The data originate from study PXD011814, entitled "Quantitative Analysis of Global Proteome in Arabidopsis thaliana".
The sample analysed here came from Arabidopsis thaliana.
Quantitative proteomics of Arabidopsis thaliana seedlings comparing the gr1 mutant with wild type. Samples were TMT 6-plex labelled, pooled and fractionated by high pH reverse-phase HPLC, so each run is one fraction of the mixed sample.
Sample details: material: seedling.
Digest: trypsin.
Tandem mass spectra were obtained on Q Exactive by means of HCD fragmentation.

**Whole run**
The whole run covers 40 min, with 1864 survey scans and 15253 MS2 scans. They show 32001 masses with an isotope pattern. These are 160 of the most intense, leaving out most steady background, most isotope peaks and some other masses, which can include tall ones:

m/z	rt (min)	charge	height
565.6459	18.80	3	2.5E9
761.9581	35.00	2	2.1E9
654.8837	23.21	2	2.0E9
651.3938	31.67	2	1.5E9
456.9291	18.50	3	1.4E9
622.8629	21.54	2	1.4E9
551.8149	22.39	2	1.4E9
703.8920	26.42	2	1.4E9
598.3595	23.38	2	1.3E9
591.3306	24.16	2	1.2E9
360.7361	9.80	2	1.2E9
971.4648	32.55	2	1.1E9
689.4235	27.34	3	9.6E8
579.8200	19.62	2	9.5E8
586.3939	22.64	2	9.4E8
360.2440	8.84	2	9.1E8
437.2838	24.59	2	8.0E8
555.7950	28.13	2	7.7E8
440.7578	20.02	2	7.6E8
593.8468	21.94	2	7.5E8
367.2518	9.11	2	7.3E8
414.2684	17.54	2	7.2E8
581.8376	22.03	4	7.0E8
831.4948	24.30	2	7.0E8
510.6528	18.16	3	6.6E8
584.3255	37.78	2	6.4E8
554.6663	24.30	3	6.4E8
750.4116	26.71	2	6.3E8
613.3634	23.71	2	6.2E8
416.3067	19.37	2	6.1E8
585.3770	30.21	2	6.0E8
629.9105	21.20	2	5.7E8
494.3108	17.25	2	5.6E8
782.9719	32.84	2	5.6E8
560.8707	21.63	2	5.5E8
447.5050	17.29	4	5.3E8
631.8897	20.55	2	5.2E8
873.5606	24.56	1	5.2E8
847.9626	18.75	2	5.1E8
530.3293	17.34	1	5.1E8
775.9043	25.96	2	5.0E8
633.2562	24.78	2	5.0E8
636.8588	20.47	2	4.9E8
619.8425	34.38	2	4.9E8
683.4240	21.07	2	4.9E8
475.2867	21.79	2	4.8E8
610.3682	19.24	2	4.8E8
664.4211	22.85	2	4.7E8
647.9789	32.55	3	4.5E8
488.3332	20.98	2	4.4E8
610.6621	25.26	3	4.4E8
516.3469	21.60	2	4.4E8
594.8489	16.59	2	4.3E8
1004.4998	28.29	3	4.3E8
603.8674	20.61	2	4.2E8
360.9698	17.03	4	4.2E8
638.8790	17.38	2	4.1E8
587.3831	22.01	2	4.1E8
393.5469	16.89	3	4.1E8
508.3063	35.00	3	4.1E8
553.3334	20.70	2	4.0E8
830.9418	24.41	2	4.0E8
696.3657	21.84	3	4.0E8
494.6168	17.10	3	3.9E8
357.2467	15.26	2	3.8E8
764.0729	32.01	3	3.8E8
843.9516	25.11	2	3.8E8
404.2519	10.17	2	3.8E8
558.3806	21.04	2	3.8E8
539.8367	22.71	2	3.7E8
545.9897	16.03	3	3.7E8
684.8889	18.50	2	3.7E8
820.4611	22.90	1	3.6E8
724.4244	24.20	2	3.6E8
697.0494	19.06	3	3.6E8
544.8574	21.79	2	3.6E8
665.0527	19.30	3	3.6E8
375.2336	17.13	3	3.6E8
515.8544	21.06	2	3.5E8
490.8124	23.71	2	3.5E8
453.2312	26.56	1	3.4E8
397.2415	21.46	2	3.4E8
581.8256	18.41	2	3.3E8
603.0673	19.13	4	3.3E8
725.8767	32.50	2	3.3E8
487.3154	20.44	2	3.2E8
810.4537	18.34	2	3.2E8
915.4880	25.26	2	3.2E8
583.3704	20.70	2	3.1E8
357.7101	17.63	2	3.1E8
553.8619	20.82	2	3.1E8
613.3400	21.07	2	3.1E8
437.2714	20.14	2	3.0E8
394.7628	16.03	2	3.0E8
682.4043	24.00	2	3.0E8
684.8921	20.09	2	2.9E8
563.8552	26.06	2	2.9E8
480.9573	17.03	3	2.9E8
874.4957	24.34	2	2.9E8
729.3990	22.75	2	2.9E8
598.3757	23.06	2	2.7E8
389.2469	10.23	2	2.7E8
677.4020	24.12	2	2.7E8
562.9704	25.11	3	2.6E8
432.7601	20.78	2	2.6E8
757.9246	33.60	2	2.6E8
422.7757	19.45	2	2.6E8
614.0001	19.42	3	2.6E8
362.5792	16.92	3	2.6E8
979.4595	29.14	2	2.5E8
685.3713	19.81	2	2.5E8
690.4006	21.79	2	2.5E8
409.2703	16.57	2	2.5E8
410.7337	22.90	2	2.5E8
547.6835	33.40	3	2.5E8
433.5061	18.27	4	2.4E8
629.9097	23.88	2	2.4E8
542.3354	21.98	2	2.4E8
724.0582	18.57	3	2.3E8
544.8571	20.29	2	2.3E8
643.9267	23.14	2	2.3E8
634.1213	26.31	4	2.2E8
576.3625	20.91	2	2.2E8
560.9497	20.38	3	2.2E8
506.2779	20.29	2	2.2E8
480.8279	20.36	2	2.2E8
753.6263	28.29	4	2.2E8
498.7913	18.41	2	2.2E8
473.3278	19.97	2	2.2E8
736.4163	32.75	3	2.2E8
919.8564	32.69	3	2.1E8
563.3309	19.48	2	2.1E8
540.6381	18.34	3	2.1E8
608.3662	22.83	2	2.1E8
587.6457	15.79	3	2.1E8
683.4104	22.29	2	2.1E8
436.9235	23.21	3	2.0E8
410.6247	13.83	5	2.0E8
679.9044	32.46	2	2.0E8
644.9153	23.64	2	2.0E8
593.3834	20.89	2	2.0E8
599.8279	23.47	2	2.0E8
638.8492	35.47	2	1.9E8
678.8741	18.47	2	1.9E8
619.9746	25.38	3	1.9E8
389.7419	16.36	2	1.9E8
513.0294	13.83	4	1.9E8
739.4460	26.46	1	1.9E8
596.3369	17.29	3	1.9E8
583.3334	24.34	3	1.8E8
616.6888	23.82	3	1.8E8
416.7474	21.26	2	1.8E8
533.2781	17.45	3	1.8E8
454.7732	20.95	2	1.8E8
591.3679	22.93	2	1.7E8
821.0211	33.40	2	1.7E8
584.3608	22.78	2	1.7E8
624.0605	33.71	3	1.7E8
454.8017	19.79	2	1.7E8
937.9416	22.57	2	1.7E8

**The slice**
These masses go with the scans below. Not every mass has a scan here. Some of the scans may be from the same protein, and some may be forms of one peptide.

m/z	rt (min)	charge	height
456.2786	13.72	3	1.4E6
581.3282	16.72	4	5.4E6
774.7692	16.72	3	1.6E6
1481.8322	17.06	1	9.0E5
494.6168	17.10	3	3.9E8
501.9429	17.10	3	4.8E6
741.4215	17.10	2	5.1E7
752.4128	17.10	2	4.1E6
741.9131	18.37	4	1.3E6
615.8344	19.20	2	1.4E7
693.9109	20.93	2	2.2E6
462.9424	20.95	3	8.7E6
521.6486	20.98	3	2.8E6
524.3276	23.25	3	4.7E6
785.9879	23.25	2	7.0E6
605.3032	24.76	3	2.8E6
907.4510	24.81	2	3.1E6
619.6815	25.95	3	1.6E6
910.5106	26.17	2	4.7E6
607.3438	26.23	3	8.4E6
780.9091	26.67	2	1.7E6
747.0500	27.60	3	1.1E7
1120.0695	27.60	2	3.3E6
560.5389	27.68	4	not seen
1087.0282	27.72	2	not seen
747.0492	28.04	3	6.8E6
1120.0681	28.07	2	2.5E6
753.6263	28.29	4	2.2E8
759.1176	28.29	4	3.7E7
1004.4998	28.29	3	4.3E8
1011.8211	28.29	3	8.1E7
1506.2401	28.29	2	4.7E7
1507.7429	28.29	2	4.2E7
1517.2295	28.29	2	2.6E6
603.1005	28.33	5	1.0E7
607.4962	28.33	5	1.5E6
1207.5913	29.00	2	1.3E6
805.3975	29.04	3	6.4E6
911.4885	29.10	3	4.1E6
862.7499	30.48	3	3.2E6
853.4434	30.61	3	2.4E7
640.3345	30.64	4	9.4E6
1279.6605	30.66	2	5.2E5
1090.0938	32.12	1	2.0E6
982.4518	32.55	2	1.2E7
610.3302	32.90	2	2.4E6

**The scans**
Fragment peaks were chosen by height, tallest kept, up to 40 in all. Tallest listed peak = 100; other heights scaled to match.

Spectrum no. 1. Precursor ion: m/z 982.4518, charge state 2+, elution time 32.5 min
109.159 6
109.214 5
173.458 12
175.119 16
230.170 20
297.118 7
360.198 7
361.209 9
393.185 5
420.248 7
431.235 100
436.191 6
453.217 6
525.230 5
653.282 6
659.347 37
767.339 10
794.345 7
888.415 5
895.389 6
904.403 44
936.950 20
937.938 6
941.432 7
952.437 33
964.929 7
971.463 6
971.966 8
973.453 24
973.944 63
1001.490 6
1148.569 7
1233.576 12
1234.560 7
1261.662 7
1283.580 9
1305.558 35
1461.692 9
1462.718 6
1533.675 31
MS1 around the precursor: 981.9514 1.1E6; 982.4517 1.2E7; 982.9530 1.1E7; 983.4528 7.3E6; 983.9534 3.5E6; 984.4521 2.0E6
Leading candidate: unassigned

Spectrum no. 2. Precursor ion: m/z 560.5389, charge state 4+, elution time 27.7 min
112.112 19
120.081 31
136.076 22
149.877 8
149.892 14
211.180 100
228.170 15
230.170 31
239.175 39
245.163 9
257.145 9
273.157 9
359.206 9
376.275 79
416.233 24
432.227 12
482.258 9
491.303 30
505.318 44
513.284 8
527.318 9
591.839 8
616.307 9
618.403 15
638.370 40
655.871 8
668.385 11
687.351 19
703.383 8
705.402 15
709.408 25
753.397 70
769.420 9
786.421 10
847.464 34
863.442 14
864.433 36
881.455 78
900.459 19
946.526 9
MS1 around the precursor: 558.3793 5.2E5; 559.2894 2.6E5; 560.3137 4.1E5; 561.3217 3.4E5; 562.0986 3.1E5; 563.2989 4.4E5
Leading candidate: [TMT6plex]-EGPPVFEQPEMTYEK[TMT6plex], probability 99%
Protein: Ribulose bisphosphate carboxylase/oxygenase activase, chloroplastic (RCA, P10896)
What each peak is:
120.081,imm(F)
136.076,imm(Y)
230.170,intact tag
359.206,b1
376.275,y1
416.233,b2
505.318,y2
513.284,b3
668.385,y3
709.408,b5
769.420,y4
900.459,y5

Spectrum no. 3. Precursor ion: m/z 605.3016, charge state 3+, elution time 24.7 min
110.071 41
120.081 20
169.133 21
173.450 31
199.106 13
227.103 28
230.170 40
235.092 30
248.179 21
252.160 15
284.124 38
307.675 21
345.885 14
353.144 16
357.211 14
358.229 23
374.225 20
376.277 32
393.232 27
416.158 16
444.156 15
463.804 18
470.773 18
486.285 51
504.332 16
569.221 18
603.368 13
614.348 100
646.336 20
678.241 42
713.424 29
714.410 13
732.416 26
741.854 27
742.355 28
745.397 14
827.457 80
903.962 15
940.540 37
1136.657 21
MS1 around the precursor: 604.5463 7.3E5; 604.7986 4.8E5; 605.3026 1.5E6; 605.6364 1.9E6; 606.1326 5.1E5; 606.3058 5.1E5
Leading candidate: [TMT6plex]-GAQQVNLPVPEGC[Carbamidomethyl]TD, probability 99%
Protein: Ribulose bisphosphate carboxylase/oxygenase activase, chloroplastic (RCA, P10896)
What each peak is:
230.170,intact tag
235.092,y2
284.124,PEG internal
358.229,b2
444.156,PEGC[Carbamidomethyl] internal
486.285,b3
614.348,b4
678.241,y6
713.424,b5
827.457,b6
940.540,b7
1136.657,b9

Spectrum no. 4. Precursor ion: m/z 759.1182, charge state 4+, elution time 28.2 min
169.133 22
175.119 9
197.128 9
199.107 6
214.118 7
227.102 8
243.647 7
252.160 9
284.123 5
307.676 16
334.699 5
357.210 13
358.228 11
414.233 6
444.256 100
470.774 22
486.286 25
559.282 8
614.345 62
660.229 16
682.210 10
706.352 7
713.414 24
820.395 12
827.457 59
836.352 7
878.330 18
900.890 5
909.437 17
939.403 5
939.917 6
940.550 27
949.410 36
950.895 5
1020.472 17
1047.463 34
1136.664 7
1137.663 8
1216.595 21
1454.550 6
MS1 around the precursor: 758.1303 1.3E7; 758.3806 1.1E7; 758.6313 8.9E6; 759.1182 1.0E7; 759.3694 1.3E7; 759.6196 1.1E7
Against scan 3, this peptide measures about 1219.56 Da heavier. Shared peaks include scan 3's b2, b3, b4, b5, b6 and b9.
Leading candidate: [TMT6plex]-GAQQVNLPVPEGC[Carbamidomethyl]TDPVAENFDPTAR with a sodium ion in place of a proton (+21.982 Da); the site is not settled, probability 90%
Protein: Ribulose bisphosphate carboxylase/oxygenase activase, chloroplastic (RCA, P10896)
What each peak is:
169.133,PV-CO internal
175.119,y1
197.128,PV internal
199.107,PT internal
214.118,y4-NH3^2
227.102,PE internal
284.123,PEG internal
358.228,b2
444.256,y4
486.286,b3
559.282,y5
614.345,b4
682.210,PEGC[Carbamidomethyl]TD[Cation:Na] internal
706.352,y6
713.414,b5
820.395,y7
827.457,b6
836.352,y15^2
949.410,y17^2
1020.472,y9
1047.463,y19^2
1136.664,b9
1137.663,b9+i
1216.595,y11

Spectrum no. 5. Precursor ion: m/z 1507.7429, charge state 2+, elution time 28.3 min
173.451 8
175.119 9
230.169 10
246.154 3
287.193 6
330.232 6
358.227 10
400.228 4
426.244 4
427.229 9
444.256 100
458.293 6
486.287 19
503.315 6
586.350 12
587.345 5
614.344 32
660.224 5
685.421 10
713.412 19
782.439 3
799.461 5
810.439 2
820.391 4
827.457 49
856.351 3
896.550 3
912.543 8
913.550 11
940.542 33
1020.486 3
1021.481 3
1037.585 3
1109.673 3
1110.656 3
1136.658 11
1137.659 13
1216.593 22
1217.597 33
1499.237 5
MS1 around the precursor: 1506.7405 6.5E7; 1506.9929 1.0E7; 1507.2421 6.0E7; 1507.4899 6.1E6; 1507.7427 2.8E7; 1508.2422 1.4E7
Leading candidate: [TMT6plex]-GAQQVNLPVPEGC[Carbamidomethyl]TDPVAENFDPTAR selected as M+3, probability 99%
Protein: Ribulose bisphosphate carboxylase/oxygenase activase, chloroplastic (RCA, P10896)
What each peak is:
175.119,y1
230.169,intact tag
246.154,y2
287.193,b1
330.232,a2
358.227,b2
426.244,y4-H2O
427.229,y4-NH3
444.256,y4
458.293,a3
486.287,b3
586.350,a4
614.344,b4
660.224,PEGC[Carbamidomethyl]TD internal
685.421,a5
713.412,b5
799.461,a6
820.391,y7
827.457,b6
912.543,a7
913.550,a7+i
940.542,b7
1037.585,b8
1136.658,b9
1137.659,b9+i
1216.593,y11
1217.597,y11+i

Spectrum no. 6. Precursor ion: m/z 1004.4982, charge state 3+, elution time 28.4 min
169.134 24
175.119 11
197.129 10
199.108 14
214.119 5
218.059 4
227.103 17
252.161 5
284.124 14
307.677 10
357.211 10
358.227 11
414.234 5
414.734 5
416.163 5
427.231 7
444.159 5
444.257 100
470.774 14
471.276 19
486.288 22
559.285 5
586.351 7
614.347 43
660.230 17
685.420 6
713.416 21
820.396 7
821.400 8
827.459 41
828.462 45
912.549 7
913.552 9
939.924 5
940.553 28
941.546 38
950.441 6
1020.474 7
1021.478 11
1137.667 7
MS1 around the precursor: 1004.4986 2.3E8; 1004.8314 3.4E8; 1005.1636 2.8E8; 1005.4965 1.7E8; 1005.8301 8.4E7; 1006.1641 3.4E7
Relative to scan 4, the neutral mass is about 21.97 Da lighter. Recurring here: scan 4's b4, b5, b6, y1, y4, y5, y7 and y9.
Leading candidate: [TMT6plex]-GAQQVNLPVPEGC[Carbamidomethyl]TDPVAENFDPTAR, probability 90%
Protein: Ribulose bisphosphate carboxylase/oxygenase activase, chloroplastic (RCA, P10896)
What each peak is:
169.134,PV-CO internal
175.119,y1
197.129,PV internal
199.108,PT internal
214.119,y4-NH3^2
218.059,GC[Carbamidomethyl] internal
227.103,PE internal
284.124,PEG internal
358.227,b2
427.231,y4-NH3
444.159,PEGC[Carbamidomethyl] internal
444.257,y4
486.288,b3
559.285,y5
586.351,a4
614.347,b4
660.230,PEGC[Carbamidomethyl]TD internal
685.420,a5
713.416,b5
820.396,y7
827.459,b6
1020.474,y9

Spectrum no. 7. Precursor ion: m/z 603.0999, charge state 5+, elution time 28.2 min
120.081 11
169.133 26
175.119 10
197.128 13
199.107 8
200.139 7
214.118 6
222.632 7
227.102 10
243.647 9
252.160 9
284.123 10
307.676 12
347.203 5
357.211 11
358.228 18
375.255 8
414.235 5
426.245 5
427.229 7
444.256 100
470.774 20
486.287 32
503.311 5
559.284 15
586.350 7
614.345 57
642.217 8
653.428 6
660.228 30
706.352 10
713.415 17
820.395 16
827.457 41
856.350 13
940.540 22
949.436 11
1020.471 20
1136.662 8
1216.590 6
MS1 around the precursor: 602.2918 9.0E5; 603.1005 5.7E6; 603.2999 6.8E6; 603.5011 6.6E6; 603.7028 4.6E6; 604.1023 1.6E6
The same neutral mass as scan 6, at another charge and at about the same time. The peaks in common include scan 6's b4, b5, b6, y1, y4, y5, y7 and y9.
Leading candidate: [TMT6plex]-GAQQVNLPVPEGC[Carbamidomethyl]TDPVAENFDPTAR, probability 99%
Protein: Ribulose bisphosphate carboxylase/oxygenase activase, chloroplastic (RCA, P10896)
What each peak is:
120.081,imm(F)
169.133,PV-CO internal
175.119,y1
197.128,PV internal
199.107,PT internal
214.118,y4-NH3^2
222.632,y4^2
227.102,PE internal
284.123,PEG internal
347.203,y3
358.228,b2
426.245,y4-H2O
427.229,y4-NH3
444.256,y4
486.287,b3
559.284,y5
586.350,a4
614.345,b4
660.228,PEGC[Carbamidomethyl]TD internal
706.352,y6
713.415,b5
820.395,y7
827.457,b6
940.540,b7
949.436,y8
1020.471,y9
1136.662,b9
1216.590,y11

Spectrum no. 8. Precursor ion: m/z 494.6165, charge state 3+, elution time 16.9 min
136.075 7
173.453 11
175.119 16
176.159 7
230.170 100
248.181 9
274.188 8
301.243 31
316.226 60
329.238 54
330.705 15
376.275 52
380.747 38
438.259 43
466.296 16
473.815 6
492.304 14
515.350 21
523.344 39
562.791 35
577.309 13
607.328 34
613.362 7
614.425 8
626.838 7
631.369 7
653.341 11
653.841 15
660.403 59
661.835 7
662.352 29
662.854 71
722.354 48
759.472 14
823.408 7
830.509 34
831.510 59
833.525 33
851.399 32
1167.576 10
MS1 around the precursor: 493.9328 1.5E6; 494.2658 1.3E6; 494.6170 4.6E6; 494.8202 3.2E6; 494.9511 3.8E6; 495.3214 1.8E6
Leading candidate: [TMT6plex]-VYDDEVRK[TMT6plex], probability 99%
Protein: Ribulose bisphosphate carboxylase/oxygenase activase, chloroplastic (RCA, P10896)
What each peak is:
136.075,imm(Y)
230.170,intact tag
301.243,a1
316.226,y3^2
329.238,b1
376.275,y1
380.747,y4^2
438.259,y5^2
492.304,b2
515.350,y2-NH3
577.309,y7^2
607.328,b3
722.354,b4
823.408,a5
851.399,b5

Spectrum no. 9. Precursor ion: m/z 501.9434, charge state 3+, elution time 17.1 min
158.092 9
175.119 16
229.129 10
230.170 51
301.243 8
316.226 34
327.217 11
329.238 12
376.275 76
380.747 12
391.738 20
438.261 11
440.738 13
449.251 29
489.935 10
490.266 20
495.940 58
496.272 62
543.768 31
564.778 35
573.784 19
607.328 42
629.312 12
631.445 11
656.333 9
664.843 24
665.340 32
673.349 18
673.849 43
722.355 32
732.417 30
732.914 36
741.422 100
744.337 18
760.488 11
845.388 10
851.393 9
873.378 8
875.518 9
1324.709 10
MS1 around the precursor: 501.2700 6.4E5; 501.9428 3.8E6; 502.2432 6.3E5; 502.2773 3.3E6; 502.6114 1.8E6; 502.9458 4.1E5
Relative to scan 8, this peptide measures about 21.98 Da heavier. Recurring here: scan 8's b1, y1, y3^2, y4^2 and y5^2. Shifted by that mass: that scan's b3 to 629.312, b4 to 744.337, b5 to 873.378.
Leading candidate: [TMT6plex]-VYDDEVRK[TMT6plex] with a sodium ion in place of a proton (+21.982 Da) (unlocalised), probability 90%
Protein: Ribulose bisphosphate carboxylase/oxygenase activase, chloroplastic (RCA, P10896)
What each peak is:
230.170,intact tag
301.243,a1
316.226,y3^2
329.238,b1
376.275,y1
380.747,y4^2
438.261,y5^2
495.940,p-H2O^3
496.272,p-NH3^3
564.778,b7^2
629.312,b3
631.445,y3
744.337,b4
760.488,y4
845.388,a5
873.378,b5
875.518,y5

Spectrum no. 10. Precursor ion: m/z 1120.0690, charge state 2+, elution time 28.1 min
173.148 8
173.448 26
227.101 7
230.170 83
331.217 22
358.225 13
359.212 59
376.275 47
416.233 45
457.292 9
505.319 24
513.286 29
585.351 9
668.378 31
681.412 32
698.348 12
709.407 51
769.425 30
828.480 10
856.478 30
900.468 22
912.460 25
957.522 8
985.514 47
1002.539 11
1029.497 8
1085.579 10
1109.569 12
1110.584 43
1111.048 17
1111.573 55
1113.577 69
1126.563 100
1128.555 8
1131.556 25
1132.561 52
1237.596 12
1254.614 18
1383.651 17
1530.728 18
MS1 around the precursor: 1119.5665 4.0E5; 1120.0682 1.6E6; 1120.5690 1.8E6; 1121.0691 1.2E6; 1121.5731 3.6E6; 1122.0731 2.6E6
The same neutral mass as scan 2, in a different charge state and at about the same time. The peaks in common include that scan's b2, b3, b5, y1, y2, y3, y4 and y5.
Leading candidate: [TMT6plex]-EGPPVFEQPEMTYEK[TMT6plex], probability 99%
Protein: Ribulose bisphosphate carboxylase/oxygenase activase, chloroplastic (RCA, P10896)
What each peak is:
227.101,PE internal
230.170,intact tag
331.217,a1
359.212,b1
376.275,y1
416.233,b2
505.319,y2
513.286,b3
668.378,y3
681.412,a5
698.348,PPVFEQ internal
709.407,b5
769.425,y4
828.480,a6
856.478,b6
900.468,y5
912.460,y13^2
957.522,a7
985.514,b7
1029.497,y6
1085.579,a8
1111.048,p-H2O^2
1113.577,b8
1126.563,y7
1237.596,y8-NH3
1254.614,y8
1383.651,y9
1530.728,y10

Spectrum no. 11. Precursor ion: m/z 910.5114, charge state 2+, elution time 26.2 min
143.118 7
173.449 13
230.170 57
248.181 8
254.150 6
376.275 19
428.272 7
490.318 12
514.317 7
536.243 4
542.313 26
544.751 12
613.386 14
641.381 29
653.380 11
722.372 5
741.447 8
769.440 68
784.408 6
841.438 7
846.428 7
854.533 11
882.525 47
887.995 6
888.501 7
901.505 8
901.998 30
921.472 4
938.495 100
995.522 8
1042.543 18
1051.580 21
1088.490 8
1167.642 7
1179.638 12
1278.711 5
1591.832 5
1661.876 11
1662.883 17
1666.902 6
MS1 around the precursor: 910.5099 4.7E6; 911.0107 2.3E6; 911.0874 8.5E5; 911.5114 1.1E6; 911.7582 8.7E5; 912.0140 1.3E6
Leading candidate: [TMT6plex]-PTNVQLPGMYNK[TMT6plex], probability 99%
Protein: Ribulose bisphosphate carboxylase/oxygenase activase, chloroplastic (RCA, P10896)
What each peak is:
230.170,intact tag
376.275,y1
428.272,b2
490.318,y2
514.317,a3
542.313,b3
613.386,a4
641.381,b4
653.380,y3
741.447,a5
769.440,b5
841.438,y5
854.533,a6
882.525,b6
901.505,p-H2O^2
901.998,p-NH3^2
921.472,y6-NH3
938.495,y6
1051.580,y7
1167.642,b9
1179.638,y8
1278.711,y9

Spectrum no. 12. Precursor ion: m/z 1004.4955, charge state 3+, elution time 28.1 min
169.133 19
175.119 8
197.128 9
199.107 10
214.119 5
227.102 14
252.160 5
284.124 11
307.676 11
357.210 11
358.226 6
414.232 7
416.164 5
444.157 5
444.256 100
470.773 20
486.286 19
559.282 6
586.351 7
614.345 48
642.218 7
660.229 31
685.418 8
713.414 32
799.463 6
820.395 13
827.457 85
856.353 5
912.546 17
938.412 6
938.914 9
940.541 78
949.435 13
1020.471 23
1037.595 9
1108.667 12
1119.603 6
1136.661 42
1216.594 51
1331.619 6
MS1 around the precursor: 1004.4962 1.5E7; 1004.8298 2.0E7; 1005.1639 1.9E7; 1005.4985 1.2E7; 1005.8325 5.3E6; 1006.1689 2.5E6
Same neutral mass as scan 7, at another charge and at about the same time. Shared peaks include scan 7's b9, y1, y4, y5, y7, y8, y9 and y11.
Leading candidate: [TMT6plex]-GAQQVNLPVPEGC[Carbamidomethyl]TDPVAENFDPTAR, probability 99%
Protein: Ribulose bisphosphate carboxylase/oxygenase activase, chloroplastic (RCA, P10896)
What each peak is:
169.133,PV-CO internal
175.119,y1
197.128,PV internal
199.107,PT internal
214.119,y4-NH3^2
227.102,PE internal
284.124,PEG internal
358.226,b2
444.157,PEGC[Carbamidomethyl] internal
444.256,y4
486.286,b3
559.282,y5
586.351,a4
614.345,b4
660.229,PEGC[Carbamidomethyl]TD internal
685.418,a5
713.414,b5
799.463,a6
820.395,y7
827.457,b6
912.546,a7
938.412,y17^2
938.914,y17^2+i
940.541,b7
949.435,y8
1020.471,y9
1037.595,b8
1108.667,a9
1136.661,b9
1216.594,y11
1331.619,y12

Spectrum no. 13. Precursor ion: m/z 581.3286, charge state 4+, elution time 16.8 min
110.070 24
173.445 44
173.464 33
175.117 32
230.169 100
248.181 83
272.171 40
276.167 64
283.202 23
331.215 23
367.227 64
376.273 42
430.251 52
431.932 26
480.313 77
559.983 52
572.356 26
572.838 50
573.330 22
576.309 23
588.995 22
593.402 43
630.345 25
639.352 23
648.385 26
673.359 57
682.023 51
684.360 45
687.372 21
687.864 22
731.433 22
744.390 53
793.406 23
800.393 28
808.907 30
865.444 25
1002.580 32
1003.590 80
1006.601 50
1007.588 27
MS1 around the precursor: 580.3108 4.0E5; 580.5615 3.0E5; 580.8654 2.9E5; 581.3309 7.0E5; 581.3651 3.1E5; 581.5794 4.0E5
Leading candidate: [TMT6plex]-HIILENNDNK[TMT6plex]PVTNSR, probability 99%
Protein: YTH domain-containing family protein (At3g13060, A0A384LL64)
What each peak is:
110.070,imm(H)
175.117,y1
230.169,intact tag
367.227,b1
480.313,b2
572.838,y8^2
576.309,y5
593.402,b3
630.345,y9^2
673.359,y6
687.372,y10^2
744.390,y11^2
800.393,y12-NH3^2
808.907,y12^2
865.444,y13^2

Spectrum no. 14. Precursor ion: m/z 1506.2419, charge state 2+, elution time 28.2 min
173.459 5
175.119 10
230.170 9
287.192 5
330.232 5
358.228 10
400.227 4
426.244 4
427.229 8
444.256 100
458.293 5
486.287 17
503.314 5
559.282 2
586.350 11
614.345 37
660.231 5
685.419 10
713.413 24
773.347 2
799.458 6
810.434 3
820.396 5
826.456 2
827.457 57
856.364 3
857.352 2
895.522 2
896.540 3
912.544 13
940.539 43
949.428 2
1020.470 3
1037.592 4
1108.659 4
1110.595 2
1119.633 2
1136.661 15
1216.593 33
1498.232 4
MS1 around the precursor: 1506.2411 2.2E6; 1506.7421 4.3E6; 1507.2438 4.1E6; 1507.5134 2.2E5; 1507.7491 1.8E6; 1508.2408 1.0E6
The same neutral mass as scan 6, in a different charge state and at about the same time. The peaks in common include scan 6's b4, b5, b6, y1, y4, y5, y7 and y9.
Leading candidate: [TMT6plex]-GAQQVNLPVPEGC[Carbamidomethyl]TDPVAENFDPTAR, probability 99%
Protein: Ribulose bisphosphate carboxylase/oxygenase activase, chloroplastic (RCA, P10896)
What each peak is:
175.119,y1
230.170,intact tag
287.192,b1
330.232,a2
358.228,b2
426.244,y4-H2O
427.229,y4-NH3
444.256,y4
458.293,a3
486.287,b3
559.282,y5
586.350,a4
614.345,b4
660.231,PEGC[Carbamidomethyl]TD internal
685.419,a5
713.413,b5
799.458,a6
810.434,b6-NH3
820.396,y7
827.457,b6
912.544,a7
940.539,b7
949.428,y8
1020.470,y9
1037.592,b8
1108.659,a9
1119.633,b9-NH3
1136.661,b9
1216.593,y11

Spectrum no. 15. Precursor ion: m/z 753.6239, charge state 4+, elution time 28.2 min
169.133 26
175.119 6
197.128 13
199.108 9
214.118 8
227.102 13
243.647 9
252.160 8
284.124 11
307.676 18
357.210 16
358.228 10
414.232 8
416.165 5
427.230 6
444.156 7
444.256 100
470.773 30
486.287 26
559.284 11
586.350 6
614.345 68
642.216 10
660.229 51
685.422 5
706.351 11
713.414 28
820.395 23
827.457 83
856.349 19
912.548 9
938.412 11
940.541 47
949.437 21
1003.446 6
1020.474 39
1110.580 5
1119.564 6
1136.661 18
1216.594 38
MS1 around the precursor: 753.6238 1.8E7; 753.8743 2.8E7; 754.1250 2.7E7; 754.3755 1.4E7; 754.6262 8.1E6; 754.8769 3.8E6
The same neutral mass as scan 12, in a different charge state and at about the same time. Shared peaks include scan 12's y1, y4, y5, y7, y8, y9, y11 and y17^2.
Leading candidate: [TMT6plex]-GAQQVNLPVPEGC[Carbamidomethyl]TDPVAENFDPTAR, probability 99%
Protein: Ribulose bisphosphate carboxylase/oxygenase activase, chloroplastic (RCA, P10896)
What each peak is:
169.133,PV-CO internal
175.119,y1
197.128,PV internal
199.108,PT internal
214.118,y4-NH3^2
227.102,PE internal
284.124,PEG internal
358.228,b2
427.230,y4-NH3
444.156,PEGC[Carbamidomethyl] internal
444.256,y4
486.287,b3
559.284,y5
586.350,a4
614.345,b4
660.229,PEGC[Carbamidomethyl]TD internal
685.422,a5
706.351,y6
713.414,b5
820.395,y7
827.457,b6
912.548,a7
938.412,y17^2
940.541,b7
949.437,y8
1003.446,y9-NH3
1020.474,y9
1136.661,b9
1216.594,y11

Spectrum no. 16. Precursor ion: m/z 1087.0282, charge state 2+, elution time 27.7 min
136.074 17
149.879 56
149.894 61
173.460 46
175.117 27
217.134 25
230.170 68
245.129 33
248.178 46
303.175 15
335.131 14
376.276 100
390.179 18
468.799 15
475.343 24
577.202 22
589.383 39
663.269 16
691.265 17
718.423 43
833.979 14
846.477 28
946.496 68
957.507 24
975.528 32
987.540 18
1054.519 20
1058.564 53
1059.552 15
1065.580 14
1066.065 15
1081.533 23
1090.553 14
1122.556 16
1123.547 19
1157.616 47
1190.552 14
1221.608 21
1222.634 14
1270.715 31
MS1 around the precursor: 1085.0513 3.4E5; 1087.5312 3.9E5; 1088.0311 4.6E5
Leading candidate: LMEYGNMLVM[Oxidation]EQENVK[TMT6plex], probability 99%
Protein: Ribulose bisphosphate carboxylase/oxygenase activase, chloroplastic (RCA, P10896)
What each peak is:
136.074,imm(Y)
217.134,a2
230.170,intact tag
245.129,b2
335.131,YGN internal
376.276,y1
475.343,y2
589.383,y3
691.265,b6-NH3
718.423,y4
846.477,y5
957.507,y6-H2O
975.528,y6
1058.564,y7-CH4SO
1122.556,y7
1221.608,y8
1270.715,y9-CH4SO

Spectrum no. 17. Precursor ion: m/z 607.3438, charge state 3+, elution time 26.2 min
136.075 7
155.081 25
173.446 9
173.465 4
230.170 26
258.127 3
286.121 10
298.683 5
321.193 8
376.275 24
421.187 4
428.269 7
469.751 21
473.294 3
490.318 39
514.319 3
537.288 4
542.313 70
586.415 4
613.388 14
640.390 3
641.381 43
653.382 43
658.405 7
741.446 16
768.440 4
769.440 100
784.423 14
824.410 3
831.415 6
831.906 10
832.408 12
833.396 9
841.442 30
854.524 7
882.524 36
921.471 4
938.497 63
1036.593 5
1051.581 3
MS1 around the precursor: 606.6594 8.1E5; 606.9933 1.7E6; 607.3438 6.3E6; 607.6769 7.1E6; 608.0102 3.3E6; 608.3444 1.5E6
The same neutral mass as scan 11, at another charge and at about the same time. Shared peaks include that scan's b5, b6, y1, y2, y3, y5, y6 and y7.
Leading candidate: [TMT6plex]-PTNVQLPGMYNK[TMT6plex], probability 99%
Protein: Ribulose bisphosphate carboxylase/oxygenase activase, chloroplastic (RCA, P10896)
What each peak is:
136.075,imm(Y)
155.081,PG internal
230.170,intact tag
286.121,PGM internal
376.275,y1
428.269,b2
469.751,y6^2
473.294,y2-NH3
490.318,y2
514.319,a3
542.313,b3
613.388,a4
641.381,b4
653.382,y3
741.446,a5
769.440,b5
784.423,y4
824.410,y5-NH3
841.442,y5
854.524,a6
882.524,b6
921.471,y6-NH3
938.497,y6
1036.593,b8
1051.581,y7

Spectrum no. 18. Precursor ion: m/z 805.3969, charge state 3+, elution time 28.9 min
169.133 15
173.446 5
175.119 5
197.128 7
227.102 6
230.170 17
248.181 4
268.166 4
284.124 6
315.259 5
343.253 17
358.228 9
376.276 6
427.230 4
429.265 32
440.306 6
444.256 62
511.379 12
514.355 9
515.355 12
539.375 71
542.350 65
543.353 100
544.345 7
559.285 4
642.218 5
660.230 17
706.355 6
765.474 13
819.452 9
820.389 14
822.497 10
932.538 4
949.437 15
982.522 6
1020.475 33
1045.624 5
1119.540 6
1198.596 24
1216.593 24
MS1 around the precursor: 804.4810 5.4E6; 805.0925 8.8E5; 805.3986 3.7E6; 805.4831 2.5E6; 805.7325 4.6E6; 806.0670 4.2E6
Compared with scan 7, this peptide measures about 597.29 Da lighter. The peaks in common include scan 7's y1, y4, y5, y6, y7, y8, y9 and y11. Moved by the same mass: that scan's b7 to 343.253 (b1 here), b9 to 539.375 (b3 here).
Leading candidate: [TMT6plex]-LPVPEGC[Carbamidomethyl]TDPVAENFDPTAR, probability 99%
Protein: Ribulose bisphosphate carboxylase/oxygenase activase, chloroplastic (RCA, P10896)
What each peak is:
169.133,PV-CO internal
175.119,y1
197.128,PV internal
227.102,PE internal
230.170,intact tag
268.166,PVA internal
284.124,PEG internal
315.259,a1
343.253,b1
427.230,y4-NH3
440.306,b2
444.256,y4
511.379,a3
539.375,b3
559.285,y5
660.230,PEGC[Carbamidomethyl]TD internal
706.355,y6
765.474,b5
820.389,y7
822.497,b6
949.437,y8
982.522,b7
1020.475,y9
1119.540,y10
1198.596,b9
1216.593,y11

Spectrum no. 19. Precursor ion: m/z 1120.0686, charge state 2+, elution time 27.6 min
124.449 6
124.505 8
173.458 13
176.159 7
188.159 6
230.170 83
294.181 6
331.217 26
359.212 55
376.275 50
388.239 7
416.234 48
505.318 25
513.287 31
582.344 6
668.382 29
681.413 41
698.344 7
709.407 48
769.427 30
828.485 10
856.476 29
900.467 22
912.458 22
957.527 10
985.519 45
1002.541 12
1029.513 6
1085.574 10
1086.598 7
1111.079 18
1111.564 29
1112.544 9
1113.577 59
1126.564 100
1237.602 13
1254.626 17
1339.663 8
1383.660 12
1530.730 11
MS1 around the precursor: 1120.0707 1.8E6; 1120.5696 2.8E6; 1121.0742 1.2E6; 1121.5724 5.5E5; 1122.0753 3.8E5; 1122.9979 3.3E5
Same precursor as scan 10. Shared peaks include scan 10's y4, y5, y6, y7, y8, y9, y10 and y13^2.
Leading candidate: [TMT6plex]-EGPPVFEQPEMTYEK[TMT6plex], probability 99%
Protein: Ribulose bisphosphate carboxylase/oxygenase activase, chloroplastic (RCA, P10896)
What each peak is:
230.170,intact tag
294.181,PPV internal
331.217,a1
359.212,b1
376.275,y1
388.239,a2
416.234,b2
505.318,y2
513.287,b3
668.382,y3
681.413,a5
709.407,b5
769.427,y4
828.485,a6
856.476,b6
900.467,y5
912.458,y13^2
957.527,a7
985.519,b7
1029.513,y6
1085.574,a8
1111.564,p-NH3^2
1113.577,b8
1126.564,y7
1237.602,y8-NH3
1254.626,y8
1339.663,b10
1383.660,y9
1530.730,y10

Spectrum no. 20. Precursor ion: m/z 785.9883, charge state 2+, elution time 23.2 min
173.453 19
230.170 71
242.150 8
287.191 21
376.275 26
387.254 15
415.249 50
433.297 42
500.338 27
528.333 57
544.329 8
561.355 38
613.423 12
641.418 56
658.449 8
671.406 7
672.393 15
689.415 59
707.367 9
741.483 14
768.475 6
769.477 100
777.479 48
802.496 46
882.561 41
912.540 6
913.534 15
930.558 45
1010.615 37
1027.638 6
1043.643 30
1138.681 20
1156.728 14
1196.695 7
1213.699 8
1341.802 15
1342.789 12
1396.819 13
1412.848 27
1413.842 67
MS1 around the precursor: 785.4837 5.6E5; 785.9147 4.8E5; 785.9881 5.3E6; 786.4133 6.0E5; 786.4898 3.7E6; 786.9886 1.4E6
Leading candidate: [TMT6plex]-GQLLQIQQGK[TMT6plex], probability 99%
Protein: Phenylalanine--tRNA ligase alpha subunit, cytoplasmic (At4g39280, Q9T034)
What each peak is:
230.170,intact tag
242.150,QL internal
287.191,b1
376.275,y1
387.254,a2
415.249,b2
433.297,y2
500.338,a3
528.333,b3
544.329,y3-NH3
561.355,y3
613.423,a4
641.418,b4
671.406,y4-H2O
672.393,y4-NH3
689.415,y4
741.483,a5
769.477,b5
777.479,p-NH3^2
802.496,y5
882.561,b6
913.534,y6-NH3
930.558,y6
1010.615,b7
1043.643,y7
1138.681,b8
1156.728,y8

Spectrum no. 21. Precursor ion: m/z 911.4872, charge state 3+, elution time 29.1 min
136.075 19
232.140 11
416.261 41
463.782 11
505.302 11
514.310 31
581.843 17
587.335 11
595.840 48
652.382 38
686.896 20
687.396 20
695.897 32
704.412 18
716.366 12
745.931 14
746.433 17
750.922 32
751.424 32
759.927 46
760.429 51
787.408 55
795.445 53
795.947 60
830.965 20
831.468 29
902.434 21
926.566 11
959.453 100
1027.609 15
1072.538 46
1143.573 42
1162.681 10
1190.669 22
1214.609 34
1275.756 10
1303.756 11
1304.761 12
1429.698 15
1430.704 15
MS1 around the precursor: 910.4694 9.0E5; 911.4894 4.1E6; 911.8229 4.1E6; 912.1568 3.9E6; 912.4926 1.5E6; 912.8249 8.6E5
Leading candidate: [TMT6plex]-RVQLAETYLSQAALGDANADAIGR, probability 99%
Protein: Ribulose bisphosphate carboxylase/oxygenase activase, chloroplastic (RCA, P10896)
What each peak is:
136.075,imm(Y)
232.140,y2
416.261,y4
463.782,b6^2
505.302,b7-H2O^2
514.310,b7^2
595.840,b8^2
652.382,b9^2
686.896,b10-H2O^2
687.396,b10-H2O^2+i
695.897,b10^2
716.366,y7
750.922,b11-H2O^2
751.424,b11-H2O^2+i
759.927,b11^2
760.429,b11^2+i
787.408,y8
795.445,b12^2
795.947,b12^2+i
830.965,b13^2
831.468,b13^2+i
902.434,y9
926.566,b6
959.453,y10
1027.609,b7
1072.538,y11
1143.573,y12
1162.681,a8
1190.669,b8
1214.609,y13
1275.756,a9
1303.756,b9
1304.761,b9+i
1429.698,y15
1430.704,y15+i

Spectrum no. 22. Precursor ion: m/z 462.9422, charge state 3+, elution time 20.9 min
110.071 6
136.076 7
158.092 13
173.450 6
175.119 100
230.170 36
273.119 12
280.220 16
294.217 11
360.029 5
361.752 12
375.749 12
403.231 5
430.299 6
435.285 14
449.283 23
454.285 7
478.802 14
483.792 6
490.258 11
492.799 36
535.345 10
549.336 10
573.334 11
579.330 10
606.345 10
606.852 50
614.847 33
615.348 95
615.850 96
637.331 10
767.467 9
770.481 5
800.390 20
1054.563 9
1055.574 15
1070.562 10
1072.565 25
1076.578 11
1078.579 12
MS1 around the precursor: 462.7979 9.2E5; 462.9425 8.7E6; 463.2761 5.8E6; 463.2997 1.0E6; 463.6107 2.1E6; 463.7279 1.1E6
Leading candidate: [TMT6plex]-K[TMT6plex]YFSIDR, probability 99%
Protein: Phenylalanine--tRNA ligase alpha subunit, cytoplasmic (At4g39280, Q9T034)
What each peak is:
136.076,imm(Y)
158.092,y1-NH3
175.119,y1
230.170,intact tag
273.119,y2-NH3
294.217,b1^2
375.749,b2^2
403.231,y3
449.283,b3^2
483.792,b4-H2O^2
490.258,y4
492.799,b4^2
549.336,b5^2
606.852,b6^2
637.331,y5
800.390,y6

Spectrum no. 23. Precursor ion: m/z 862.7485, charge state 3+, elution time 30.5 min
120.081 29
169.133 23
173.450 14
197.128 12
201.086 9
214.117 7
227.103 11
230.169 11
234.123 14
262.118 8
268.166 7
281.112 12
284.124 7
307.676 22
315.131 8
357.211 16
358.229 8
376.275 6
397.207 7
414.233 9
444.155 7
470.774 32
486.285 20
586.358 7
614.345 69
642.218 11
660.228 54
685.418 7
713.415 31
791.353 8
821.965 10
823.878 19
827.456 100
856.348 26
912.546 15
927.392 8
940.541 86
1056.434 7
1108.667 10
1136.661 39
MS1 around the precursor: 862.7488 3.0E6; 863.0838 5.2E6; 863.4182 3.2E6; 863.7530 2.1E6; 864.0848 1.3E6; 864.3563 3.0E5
Relative to scan 7, this peptide measures about 425.24 Da lighter. Shared peaks include scan 7's b2, b3, b4, b5, b6, b7 and b9. Shifted by that mass: scan 7's y6 to 281.112 (y2 here), y11 to 791.353 (y7 here).
Leading candidate: [TMT6plex]-GAQQVNLPVPEGC[Carbamidomethyl]TDPVAENFD, probability 90%
Protein: Ribulose bisphosphate carboxylase/oxygenase activase, chloroplastic (RCA, P10896)
What each peak is:
120.081,imm(F)
169.133,PV-CO internal
197.128,PV internal
201.086,AE internal
214.117,VN internal
227.103,PE internal
230.169,intact tag
234.123,NF-CO internal
262.118,NF internal
268.166,PVA internal
281.112,y2
284.124,PEG internal
315.131,AEN internal
358.229,b2
397.207,PVAE internal
444.155,PEGC[Carbamidomethyl] internal
486.285,b3
614.345,b4
660.228,PEGC[Carbamidomethyl]TD internal
685.418,a5
713.415,b5
791.353,y7
827.456,b6
912.546,a7
940.541,b7
1108.667,a9
1136.661,b9

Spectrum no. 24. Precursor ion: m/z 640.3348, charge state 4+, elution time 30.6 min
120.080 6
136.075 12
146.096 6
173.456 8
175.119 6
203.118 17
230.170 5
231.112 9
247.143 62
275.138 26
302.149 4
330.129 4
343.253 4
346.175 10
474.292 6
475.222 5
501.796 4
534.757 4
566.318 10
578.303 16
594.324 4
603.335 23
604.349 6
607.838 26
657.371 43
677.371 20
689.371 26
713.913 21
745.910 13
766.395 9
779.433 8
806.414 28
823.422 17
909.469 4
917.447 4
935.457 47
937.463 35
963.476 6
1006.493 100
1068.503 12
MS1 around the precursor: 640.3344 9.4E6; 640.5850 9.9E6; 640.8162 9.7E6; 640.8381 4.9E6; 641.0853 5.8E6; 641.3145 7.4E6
Leading candidate: [TMT6plex]-LMEYGNMLVM[Oxidation]EQENVK[TMT6plex]R, probability 99%
Protein: Ribulose bisphosphate carboxylase/oxygenase activase, chloroplastic (RCA, P10896)
What each peak is:
136.075,imm(Y)
175.119,y1
230.170,intact tag
343.253,b1
474.292,b2
501.796,y6^2
566.318,y7^2
603.335,b3
657.371,y9-CH4SO^2
689.371,y9^2
713.913,y10-CH4SO^2
745.910,y10^2
766.395,b4
823.422,b5
909.469,a6
937.463,b6
1068.503,b7

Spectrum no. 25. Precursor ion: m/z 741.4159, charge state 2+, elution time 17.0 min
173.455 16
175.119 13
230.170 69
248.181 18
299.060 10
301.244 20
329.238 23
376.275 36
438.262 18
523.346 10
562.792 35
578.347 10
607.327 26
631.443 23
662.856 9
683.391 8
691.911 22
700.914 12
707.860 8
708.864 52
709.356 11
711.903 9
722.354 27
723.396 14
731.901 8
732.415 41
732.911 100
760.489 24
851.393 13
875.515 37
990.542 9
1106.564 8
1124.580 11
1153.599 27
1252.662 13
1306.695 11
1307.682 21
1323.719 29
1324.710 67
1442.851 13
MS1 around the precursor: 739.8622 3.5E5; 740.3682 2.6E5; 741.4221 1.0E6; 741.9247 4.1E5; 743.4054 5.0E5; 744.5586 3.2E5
The same neutral mass as scan 8, at another charge and at about the same time. Shared peaks include that scan's b1, b3, b4, b5, y1 and y5^2.
Leading candidate: [TMT6plex]-VYDDEVRK[TMT6plex], probability 90%
Protein: Ribulose bisphosphate carboxylase/oxygenase activase, chloroplastic (RCA, P10896)
What each peak is:
230.170,intact tag
301.244,a1
329.238,b1
376.275,y1
438.262,y5^2
607.327,b3
631.443,y3
722.354,b4
732.415,p-H2O^2
732.911,p-NH3^2
760.489,y4
851.393,b5
875.515,y5
990.542,y6
1106.564,b7
1153.599,y7

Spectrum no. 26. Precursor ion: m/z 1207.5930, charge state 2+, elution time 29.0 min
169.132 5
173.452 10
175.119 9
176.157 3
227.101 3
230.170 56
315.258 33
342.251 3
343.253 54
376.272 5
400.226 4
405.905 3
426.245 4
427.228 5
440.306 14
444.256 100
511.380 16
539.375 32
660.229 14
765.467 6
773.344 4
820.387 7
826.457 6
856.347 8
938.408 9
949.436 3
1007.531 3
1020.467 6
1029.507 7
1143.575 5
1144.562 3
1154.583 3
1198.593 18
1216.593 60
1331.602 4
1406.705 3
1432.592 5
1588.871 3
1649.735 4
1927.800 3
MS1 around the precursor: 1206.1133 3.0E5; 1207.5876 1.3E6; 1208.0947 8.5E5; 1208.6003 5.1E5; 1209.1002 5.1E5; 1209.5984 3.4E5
The same neutral mass as scan 18, at another charge and at about the same time. Recurring here: scan 18's b5, b9, y1, y4, y7, y8, y9 and y11.
Leading candidate: [TMT6plex]-LPVPEGC[Carbamidomethyl]TDPVAENFDPTAR, probability 99%
Protein: Ribulose bisphosphate carboxylase/oxygenase activase, chloroplastic (RCA, P10896)
What each peak is:
175.119,y1
227.101,PE internal
230.170,intact tag
315.258,a1
343.253,b1
426.245,y4-H2O
427.228,y4-NH3
440.306,b2
444.256,y4
511.380,a3
539.375,b3
660.229,PEGC[Carbamidomethyl]TD internal
765.467,b5
820.387,y7
938.408,y17^2
949.436,y8
1020.467,y9
1198.593,b9
1216.593,y11
1331.602,y12
1649.735,y15

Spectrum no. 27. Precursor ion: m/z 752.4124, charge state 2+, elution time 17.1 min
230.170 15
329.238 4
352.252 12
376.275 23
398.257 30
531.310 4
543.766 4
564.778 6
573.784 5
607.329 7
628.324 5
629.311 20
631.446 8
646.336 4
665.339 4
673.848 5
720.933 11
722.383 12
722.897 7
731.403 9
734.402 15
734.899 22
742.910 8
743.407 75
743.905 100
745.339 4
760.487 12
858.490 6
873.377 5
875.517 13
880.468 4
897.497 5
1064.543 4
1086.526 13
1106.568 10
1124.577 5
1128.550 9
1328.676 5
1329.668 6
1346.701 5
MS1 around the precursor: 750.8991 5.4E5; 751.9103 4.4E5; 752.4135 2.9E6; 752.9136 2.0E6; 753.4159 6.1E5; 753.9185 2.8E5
The same neutral mass as scan 9, in a different charge state and at about the same time. Recurring here: that scan's b1, b3, b5, b7^2, y1, y3, y4 and y5.
Leading candidate: [TMT6plex]-VYDDEVRK[TMT6plex] and a sodium ion in place of a proton (+21.982 Da), position not fixed by the fragments, probability 90%
Protein: Ribulose bisphosphate carboxylase/oxygenase activase, chloroplastic (RCA, P10896)
What each peak is:
230.170,intact tag
329.238,b1
376.275,y1
564.778,b7^2
629.311,b3
631.446,y3
743.407,p-H2O^2
743.905,p-NH3^2
760.487,y4
858.490,y5-NH3
873.377,b5
875.517,y5
1128.550,b7

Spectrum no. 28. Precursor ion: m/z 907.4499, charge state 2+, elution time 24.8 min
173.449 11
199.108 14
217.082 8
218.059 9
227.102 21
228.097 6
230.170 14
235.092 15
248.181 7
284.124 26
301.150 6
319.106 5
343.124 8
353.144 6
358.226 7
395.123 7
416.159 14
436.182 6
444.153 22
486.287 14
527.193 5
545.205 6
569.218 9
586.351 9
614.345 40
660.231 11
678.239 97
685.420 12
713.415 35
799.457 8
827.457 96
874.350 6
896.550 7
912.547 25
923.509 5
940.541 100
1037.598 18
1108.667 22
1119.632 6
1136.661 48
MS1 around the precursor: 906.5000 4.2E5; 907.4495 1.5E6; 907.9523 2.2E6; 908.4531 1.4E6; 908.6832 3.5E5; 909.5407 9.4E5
The same neutral mass as scan 3, at another charge and at about the same time. The peaks in common include that scan's b3, b4, b5, b6, b7, b9, y2 and y6.
Leading candidate: [TMT6plex]-GAQQVNLPVPEGC[Carbamidomethyl]TD, probability 99%
Protein: Ribulose bisphosphate carboxylase/oxygenase activase, chloroplastic (RCA, P10896)
What each peak is:
199.108,PE-CO internal
217.082,y2-H2O
218.059,GC[Carbamidomethyl] internal
227.102,PE internal
230.170,intact tag
235.092,y2
284.124,PEG internal
319.106,GC[Carbamidomethyl]T internal
358.226,b2
395.123,y3
444.153,PEGC[Carbamidomethyl] internal
486.287,b3
545.205,PEGC[Carbamidomethyl]T internal
586.351,a4
614.345,b4
660.231,y6-H2O
678.239,y6
685.420,a5
713.415,b5
799.457,a6
827.457,b6
912.547,a7
923.509,b7-NH3
940.541,b7
1037.598,b8
1108.667,a9
1119.632,b9-NH3
1136.661,b9

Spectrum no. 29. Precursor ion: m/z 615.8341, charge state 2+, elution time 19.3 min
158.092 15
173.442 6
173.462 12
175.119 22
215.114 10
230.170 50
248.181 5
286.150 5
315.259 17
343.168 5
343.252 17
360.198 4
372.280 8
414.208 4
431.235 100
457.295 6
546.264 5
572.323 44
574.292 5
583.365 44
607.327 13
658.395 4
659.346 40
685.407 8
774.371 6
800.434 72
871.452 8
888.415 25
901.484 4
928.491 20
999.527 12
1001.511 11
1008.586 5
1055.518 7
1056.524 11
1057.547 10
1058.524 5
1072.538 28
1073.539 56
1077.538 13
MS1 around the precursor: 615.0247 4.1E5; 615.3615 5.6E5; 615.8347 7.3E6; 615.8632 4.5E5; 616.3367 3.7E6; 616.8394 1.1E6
Leading candidate: [TMT6plex]-INDLDAGAGR, probability 99%
Protein: Ribulose bisphosphate carboxylase/oxygenase activase, chloroplastic (RCA, P10896)
What each peak is:
158.092,y1-NH3
175.119,y1
215.114,y2-NH3
230.170,intact tag
286.150,y3-NH3
315.259,a1
343.168,y4-NH3
343.252,b1
360.198,y4
414.208,y5-NH3
431.235,y5
457.295,b2
546.264,y6
572.323,b3
607.327,p-NH3^2
659.346,y7
685.407,b4
774.371,y8
800.434,b5
888.415,y9
928.491,b7
999.527,b8

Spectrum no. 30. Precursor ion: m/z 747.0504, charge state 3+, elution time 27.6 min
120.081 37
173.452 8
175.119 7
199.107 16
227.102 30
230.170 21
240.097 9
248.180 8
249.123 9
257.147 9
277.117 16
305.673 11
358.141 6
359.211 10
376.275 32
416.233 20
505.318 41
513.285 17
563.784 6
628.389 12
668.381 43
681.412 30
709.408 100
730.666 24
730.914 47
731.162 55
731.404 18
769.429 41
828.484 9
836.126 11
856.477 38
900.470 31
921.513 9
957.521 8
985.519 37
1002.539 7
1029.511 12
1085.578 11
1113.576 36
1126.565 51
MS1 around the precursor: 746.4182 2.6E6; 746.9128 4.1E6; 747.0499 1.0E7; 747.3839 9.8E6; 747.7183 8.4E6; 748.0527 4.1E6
Same neutral mass as scan 2, at another charge and at about the same time. Shared peaks include scan 2's b2, b3, b5, y1, y2, y3, y4 and y5.
Leading candidate: [TMT6plex]-EGPPVFEQPEMTYEK[TMT6plex], probability 99%
Protein: Ribulose bisphosphate carboxylase/oxygenase activase, chloroplastic (RCA, P10896)
What each peak is:
120.081,imm(F)
199.107,PE-CO internal
227.102,PE internal
230.170,intact tag
249.123,FE-CO internal
277.117,FE internal
358.141,PEM internal
359.211,b1
376.275,y1
416.233,b2
505.318,y2
513.285,b3
563.784,y7^2
668.381,y3
681.412,a5
709.408,b5
769.429,y4
828.484,a6
856.477,b6
900.470,y5
957.521,a7
985.519,b7
1029.511,y6
1085.578,a8
1113.576,b8
1126.565,y7

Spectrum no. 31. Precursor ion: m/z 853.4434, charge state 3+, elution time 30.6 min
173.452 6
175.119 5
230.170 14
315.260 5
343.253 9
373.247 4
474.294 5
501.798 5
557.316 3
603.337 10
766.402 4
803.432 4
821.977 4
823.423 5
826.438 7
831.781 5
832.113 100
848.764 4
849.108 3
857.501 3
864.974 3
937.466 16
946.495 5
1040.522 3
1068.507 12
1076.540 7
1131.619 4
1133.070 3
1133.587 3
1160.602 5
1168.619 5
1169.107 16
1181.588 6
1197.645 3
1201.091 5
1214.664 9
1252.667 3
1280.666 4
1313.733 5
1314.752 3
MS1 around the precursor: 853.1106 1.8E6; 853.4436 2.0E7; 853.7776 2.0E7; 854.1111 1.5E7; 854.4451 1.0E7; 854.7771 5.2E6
The same neutral mass as scan 24, in a different charge state and at about the same time. Shared peaks include that scan's b2, b3, b4, b5, b6, b7, y1 and y6^2.
Leading candidate: [TMT6plex]-LMEYGNMLVM[Oxidation]EQENVK[TMT6plex]R, probability 99%
Protein: Ribulose bisphosphate carboxylase/oxygenase activase, chloroplastic (RCA, P10896)
What each peak is:
175.119,y1
230.170,intact tag
315.260,a1
343.253,b1
373.247,y4^2
474.294,b2
501.798,y6^2
557.316,y7-H2O^2
603.337,b3
766.402,b4
823.423,b5
832.113,p-CH4SO^3
857.501,y5-NH3
937.466,b6
1068.507,b7
1181.588,b8
1214.664,y8-CH4SO
1252.667,a9
1280.666,b9
1313.733,y9-CH4SO

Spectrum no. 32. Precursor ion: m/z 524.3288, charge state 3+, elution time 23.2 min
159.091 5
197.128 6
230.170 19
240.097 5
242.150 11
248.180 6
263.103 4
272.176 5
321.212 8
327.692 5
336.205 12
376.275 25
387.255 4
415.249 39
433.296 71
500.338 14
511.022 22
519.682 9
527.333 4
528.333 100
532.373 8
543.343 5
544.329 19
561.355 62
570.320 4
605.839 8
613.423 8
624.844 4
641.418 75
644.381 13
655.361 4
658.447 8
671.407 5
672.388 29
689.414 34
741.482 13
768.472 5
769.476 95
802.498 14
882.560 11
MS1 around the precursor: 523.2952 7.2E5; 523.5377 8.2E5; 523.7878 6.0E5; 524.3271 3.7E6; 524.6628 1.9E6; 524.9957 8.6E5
Same neutral mass as scan 20, at another charge and at about the same time. Recurring here: scan 20's b4, b5, b6, y1, y2, y3, y4 and y5.
Leading candidate: [TMT6plex]-GQLLQIQQGK[TMT6plex], probability 99%
Protein: Phenylalanine--tRNA ligase alpha subunit, cytoplasmic (At4g39280, Q9T034)
What each peak is:
230.170,intact tag
242.150,QL internal
376.275,y1
387.255,a2
415.249,b2
433.296,y2
500.338,a3
528.333,b3
543.343,y3-H2O
544.329,y3-NH3
561.355,y3
613.423,a4
641.418,b4
671.407,y4-H2O
672.388,y4-NH3
689.414,y4
741.482,a5
769.476,b5
802.498,y5
882.560,b6

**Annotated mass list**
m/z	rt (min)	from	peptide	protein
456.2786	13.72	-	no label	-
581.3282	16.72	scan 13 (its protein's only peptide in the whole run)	[TMT6plex]-HIILENNDNK[TMT6plex]PVTNSR	YTH domain-containing family protein (A0A384LL64) (rests on one peptide)
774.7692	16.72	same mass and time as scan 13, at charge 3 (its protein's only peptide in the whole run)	[TMT6plex]-HIILENNDNK[TMT6plex]PVTNSR	YTH domain-containing family protein (A0A384LL64) (rests on one peptide)
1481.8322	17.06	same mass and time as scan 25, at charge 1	[TMT6plex]-VYDDEVRK[TMT6plex]	RCA
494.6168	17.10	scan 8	[TMT6plex]-VYDDEVRK[TMT6plex]	RCA
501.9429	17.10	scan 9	[TMT6plex]-VYDDEVRK[TMT6plex] + a sodium ion in place of a proton (+21.982 Da) (site open)	RCA
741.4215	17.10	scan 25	[TMT6plex]-VYDDEVRK[TMT6plex]	RCA
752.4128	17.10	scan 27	[TMT6plex]-VYDDEVRK[TMT6plex] with a sodium ion in place of a proton (+21.982 Da) (unlocalised)	RCA
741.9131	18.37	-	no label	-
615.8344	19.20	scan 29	[TMT6plex]-INDLDAGAGR	RCA
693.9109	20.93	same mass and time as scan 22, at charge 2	[TMT6plex]-K[TMT6plex]YFSIDR	At4g39280
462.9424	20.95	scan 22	[TMT6plex]-K[TMT6plex]YFSIDR	At4g39280
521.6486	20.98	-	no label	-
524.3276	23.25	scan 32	[TMT6plex]-GQLLQIQQGK[TMT6plex]	At4g39280
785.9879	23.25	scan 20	[TMT6plex]-GQLLQIQQGK[TMT6plex]	At4g39280
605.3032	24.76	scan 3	[TMT6plex]-GAQQVNLPVPEGC[Carbamidomethyl]TD	RCA
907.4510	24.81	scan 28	[TMT6plex]-GAQQVNLPVPEGC[Carbamidomethyl]TD	RCA
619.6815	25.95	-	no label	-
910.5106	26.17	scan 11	[TMT6plex]-PTNVQLPGMYNK[TMT6plex]	RCA
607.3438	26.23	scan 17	[TMT6plex]-PTNVQLPGMYNK[TMT6plex]	RCA
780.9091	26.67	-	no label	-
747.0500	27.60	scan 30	[TMT6plex]-EGPPVFEQPEMTYEK[TMT6plex]	RCA
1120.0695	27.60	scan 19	[TMT6plex]-EGPPVFEQPEMTYEK[TMT6plex]	RCA
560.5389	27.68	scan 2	[TMT6plex]-EGPPVFEQPEMTYEK[TMT6plex]	RCA
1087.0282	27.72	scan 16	LMEYGNMLVM[Oxidation]EQENVK[TMT6plex]	RCA
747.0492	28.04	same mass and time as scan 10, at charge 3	[TMT6plex]-EGPPVFEQPEMTYEK[TMT6plex]	RCA
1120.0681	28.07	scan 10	[TMT6plex]-EGPPVFEQPEMTYEK[TMT6plex]	RCA
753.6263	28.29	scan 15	[TMT6plex]-GAQQVNLPVPEGC[Carbamidomethyl]TDPVAENFDPTAR	RCA
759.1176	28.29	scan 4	[TMT6plex]-GAQQVNLPVPEGC[Carbamidomethyl]TDPVAENFDPTAR with a sodium ion in place of a proton (+21.982 Da) (unlocalised)	RCA
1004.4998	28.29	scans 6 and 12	[TMT6plex]-GAQQVNLPVPEGC[Carbamidomethyl]TDPVAENFDPTAR	RCA
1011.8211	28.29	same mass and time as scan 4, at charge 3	[TMT6plex]-GAQQVNLPVPEGC[Carbamidomethyl]TDPVAENFDPTAR + a sodium ion in place of a proton (+21.982 Da) (site open)	RCA
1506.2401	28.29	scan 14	[TMT6plex]-GAQQVNLPVPEGC[Carbamidomethyl]TDPVAENFDPTAR	RCA
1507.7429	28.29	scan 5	[TMT6plex]-GAQQVNLPVPEGC[Carbamidomethyl]TDPVAENFDPTAR selected as M+3	RCA
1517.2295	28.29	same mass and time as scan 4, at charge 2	[TMT6plex]-GAQQVNLPVPEGC[Carbamidomethyl]TDPVAENFDPTAR and a sodium ion in place of a proton (+21.982 Da), position not fixed by the fragments	RCA
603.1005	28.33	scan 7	[TMT6plex]-GAQQVNLPVPEGC[Carbamidomethyl]TDPVAENFDPTAR	RCA
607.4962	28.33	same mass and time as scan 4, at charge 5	[TMT6plex]-GAQQVNLPVPEGC[Carbamidomethyl]TDPVAENFDPTAR with a sodium ion in place of a proton (+21.982 Da); the site is not settled	RCA
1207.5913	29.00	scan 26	[TMT6plex]-LPVPEGC[Carbamidomethyl]TDPVAENFDPTAR	RCA
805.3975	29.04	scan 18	[TMT6plex]-LPVPEGC[Carbamidomethyl]TDPVAENFDPTAR	RCA
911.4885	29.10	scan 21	[TMT6plex]-RVQLAETYLSQAALGDANADAIGR	RCA
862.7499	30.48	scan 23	[TMT6plex]-GAQQVNLPVPEGC[Carbamidomethyl]TDPVAENFD	RCA
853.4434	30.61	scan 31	[TMT6plex]-LMEYGNMLVM[Oxidation]EQENVK[TMT6plex]R	RCA
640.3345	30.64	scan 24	[TMT6plex]-LMEYGNMLVM[Oxidation]EQENVK[TMT6plex]R	RCA
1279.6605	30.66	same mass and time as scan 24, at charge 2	[TMT6plex]-LMEYGNMLVM[Oxidation]EQENVK[TMT6plex]R	RCA
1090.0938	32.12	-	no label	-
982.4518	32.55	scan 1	no label	-
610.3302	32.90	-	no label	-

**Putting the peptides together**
- Scans 2, 3, 4, 5, 6, 7, 8, 9, 10, 11, 12, 14, 15, 16, 17, 18, 19, 21, 23, 24, 25, 26, 27, 28, 29, 30 and 31: 11 peptides of Ribulose bisphosphate carboxylase/oxygenase activase, chloroplastic (RCA, P10896). These scans cover residues 227-236, 261-272, 352-359, 378-432 and 439-464 of its 474 residues.
- Scans 20, 22 and 32: 2 peptides of Phenylalanine--tRNA ligase alpha subunit, cytoplasmic (At4g39280, Q9T034). These scans cover residues 131-140 and 337-343 of its 485 residues.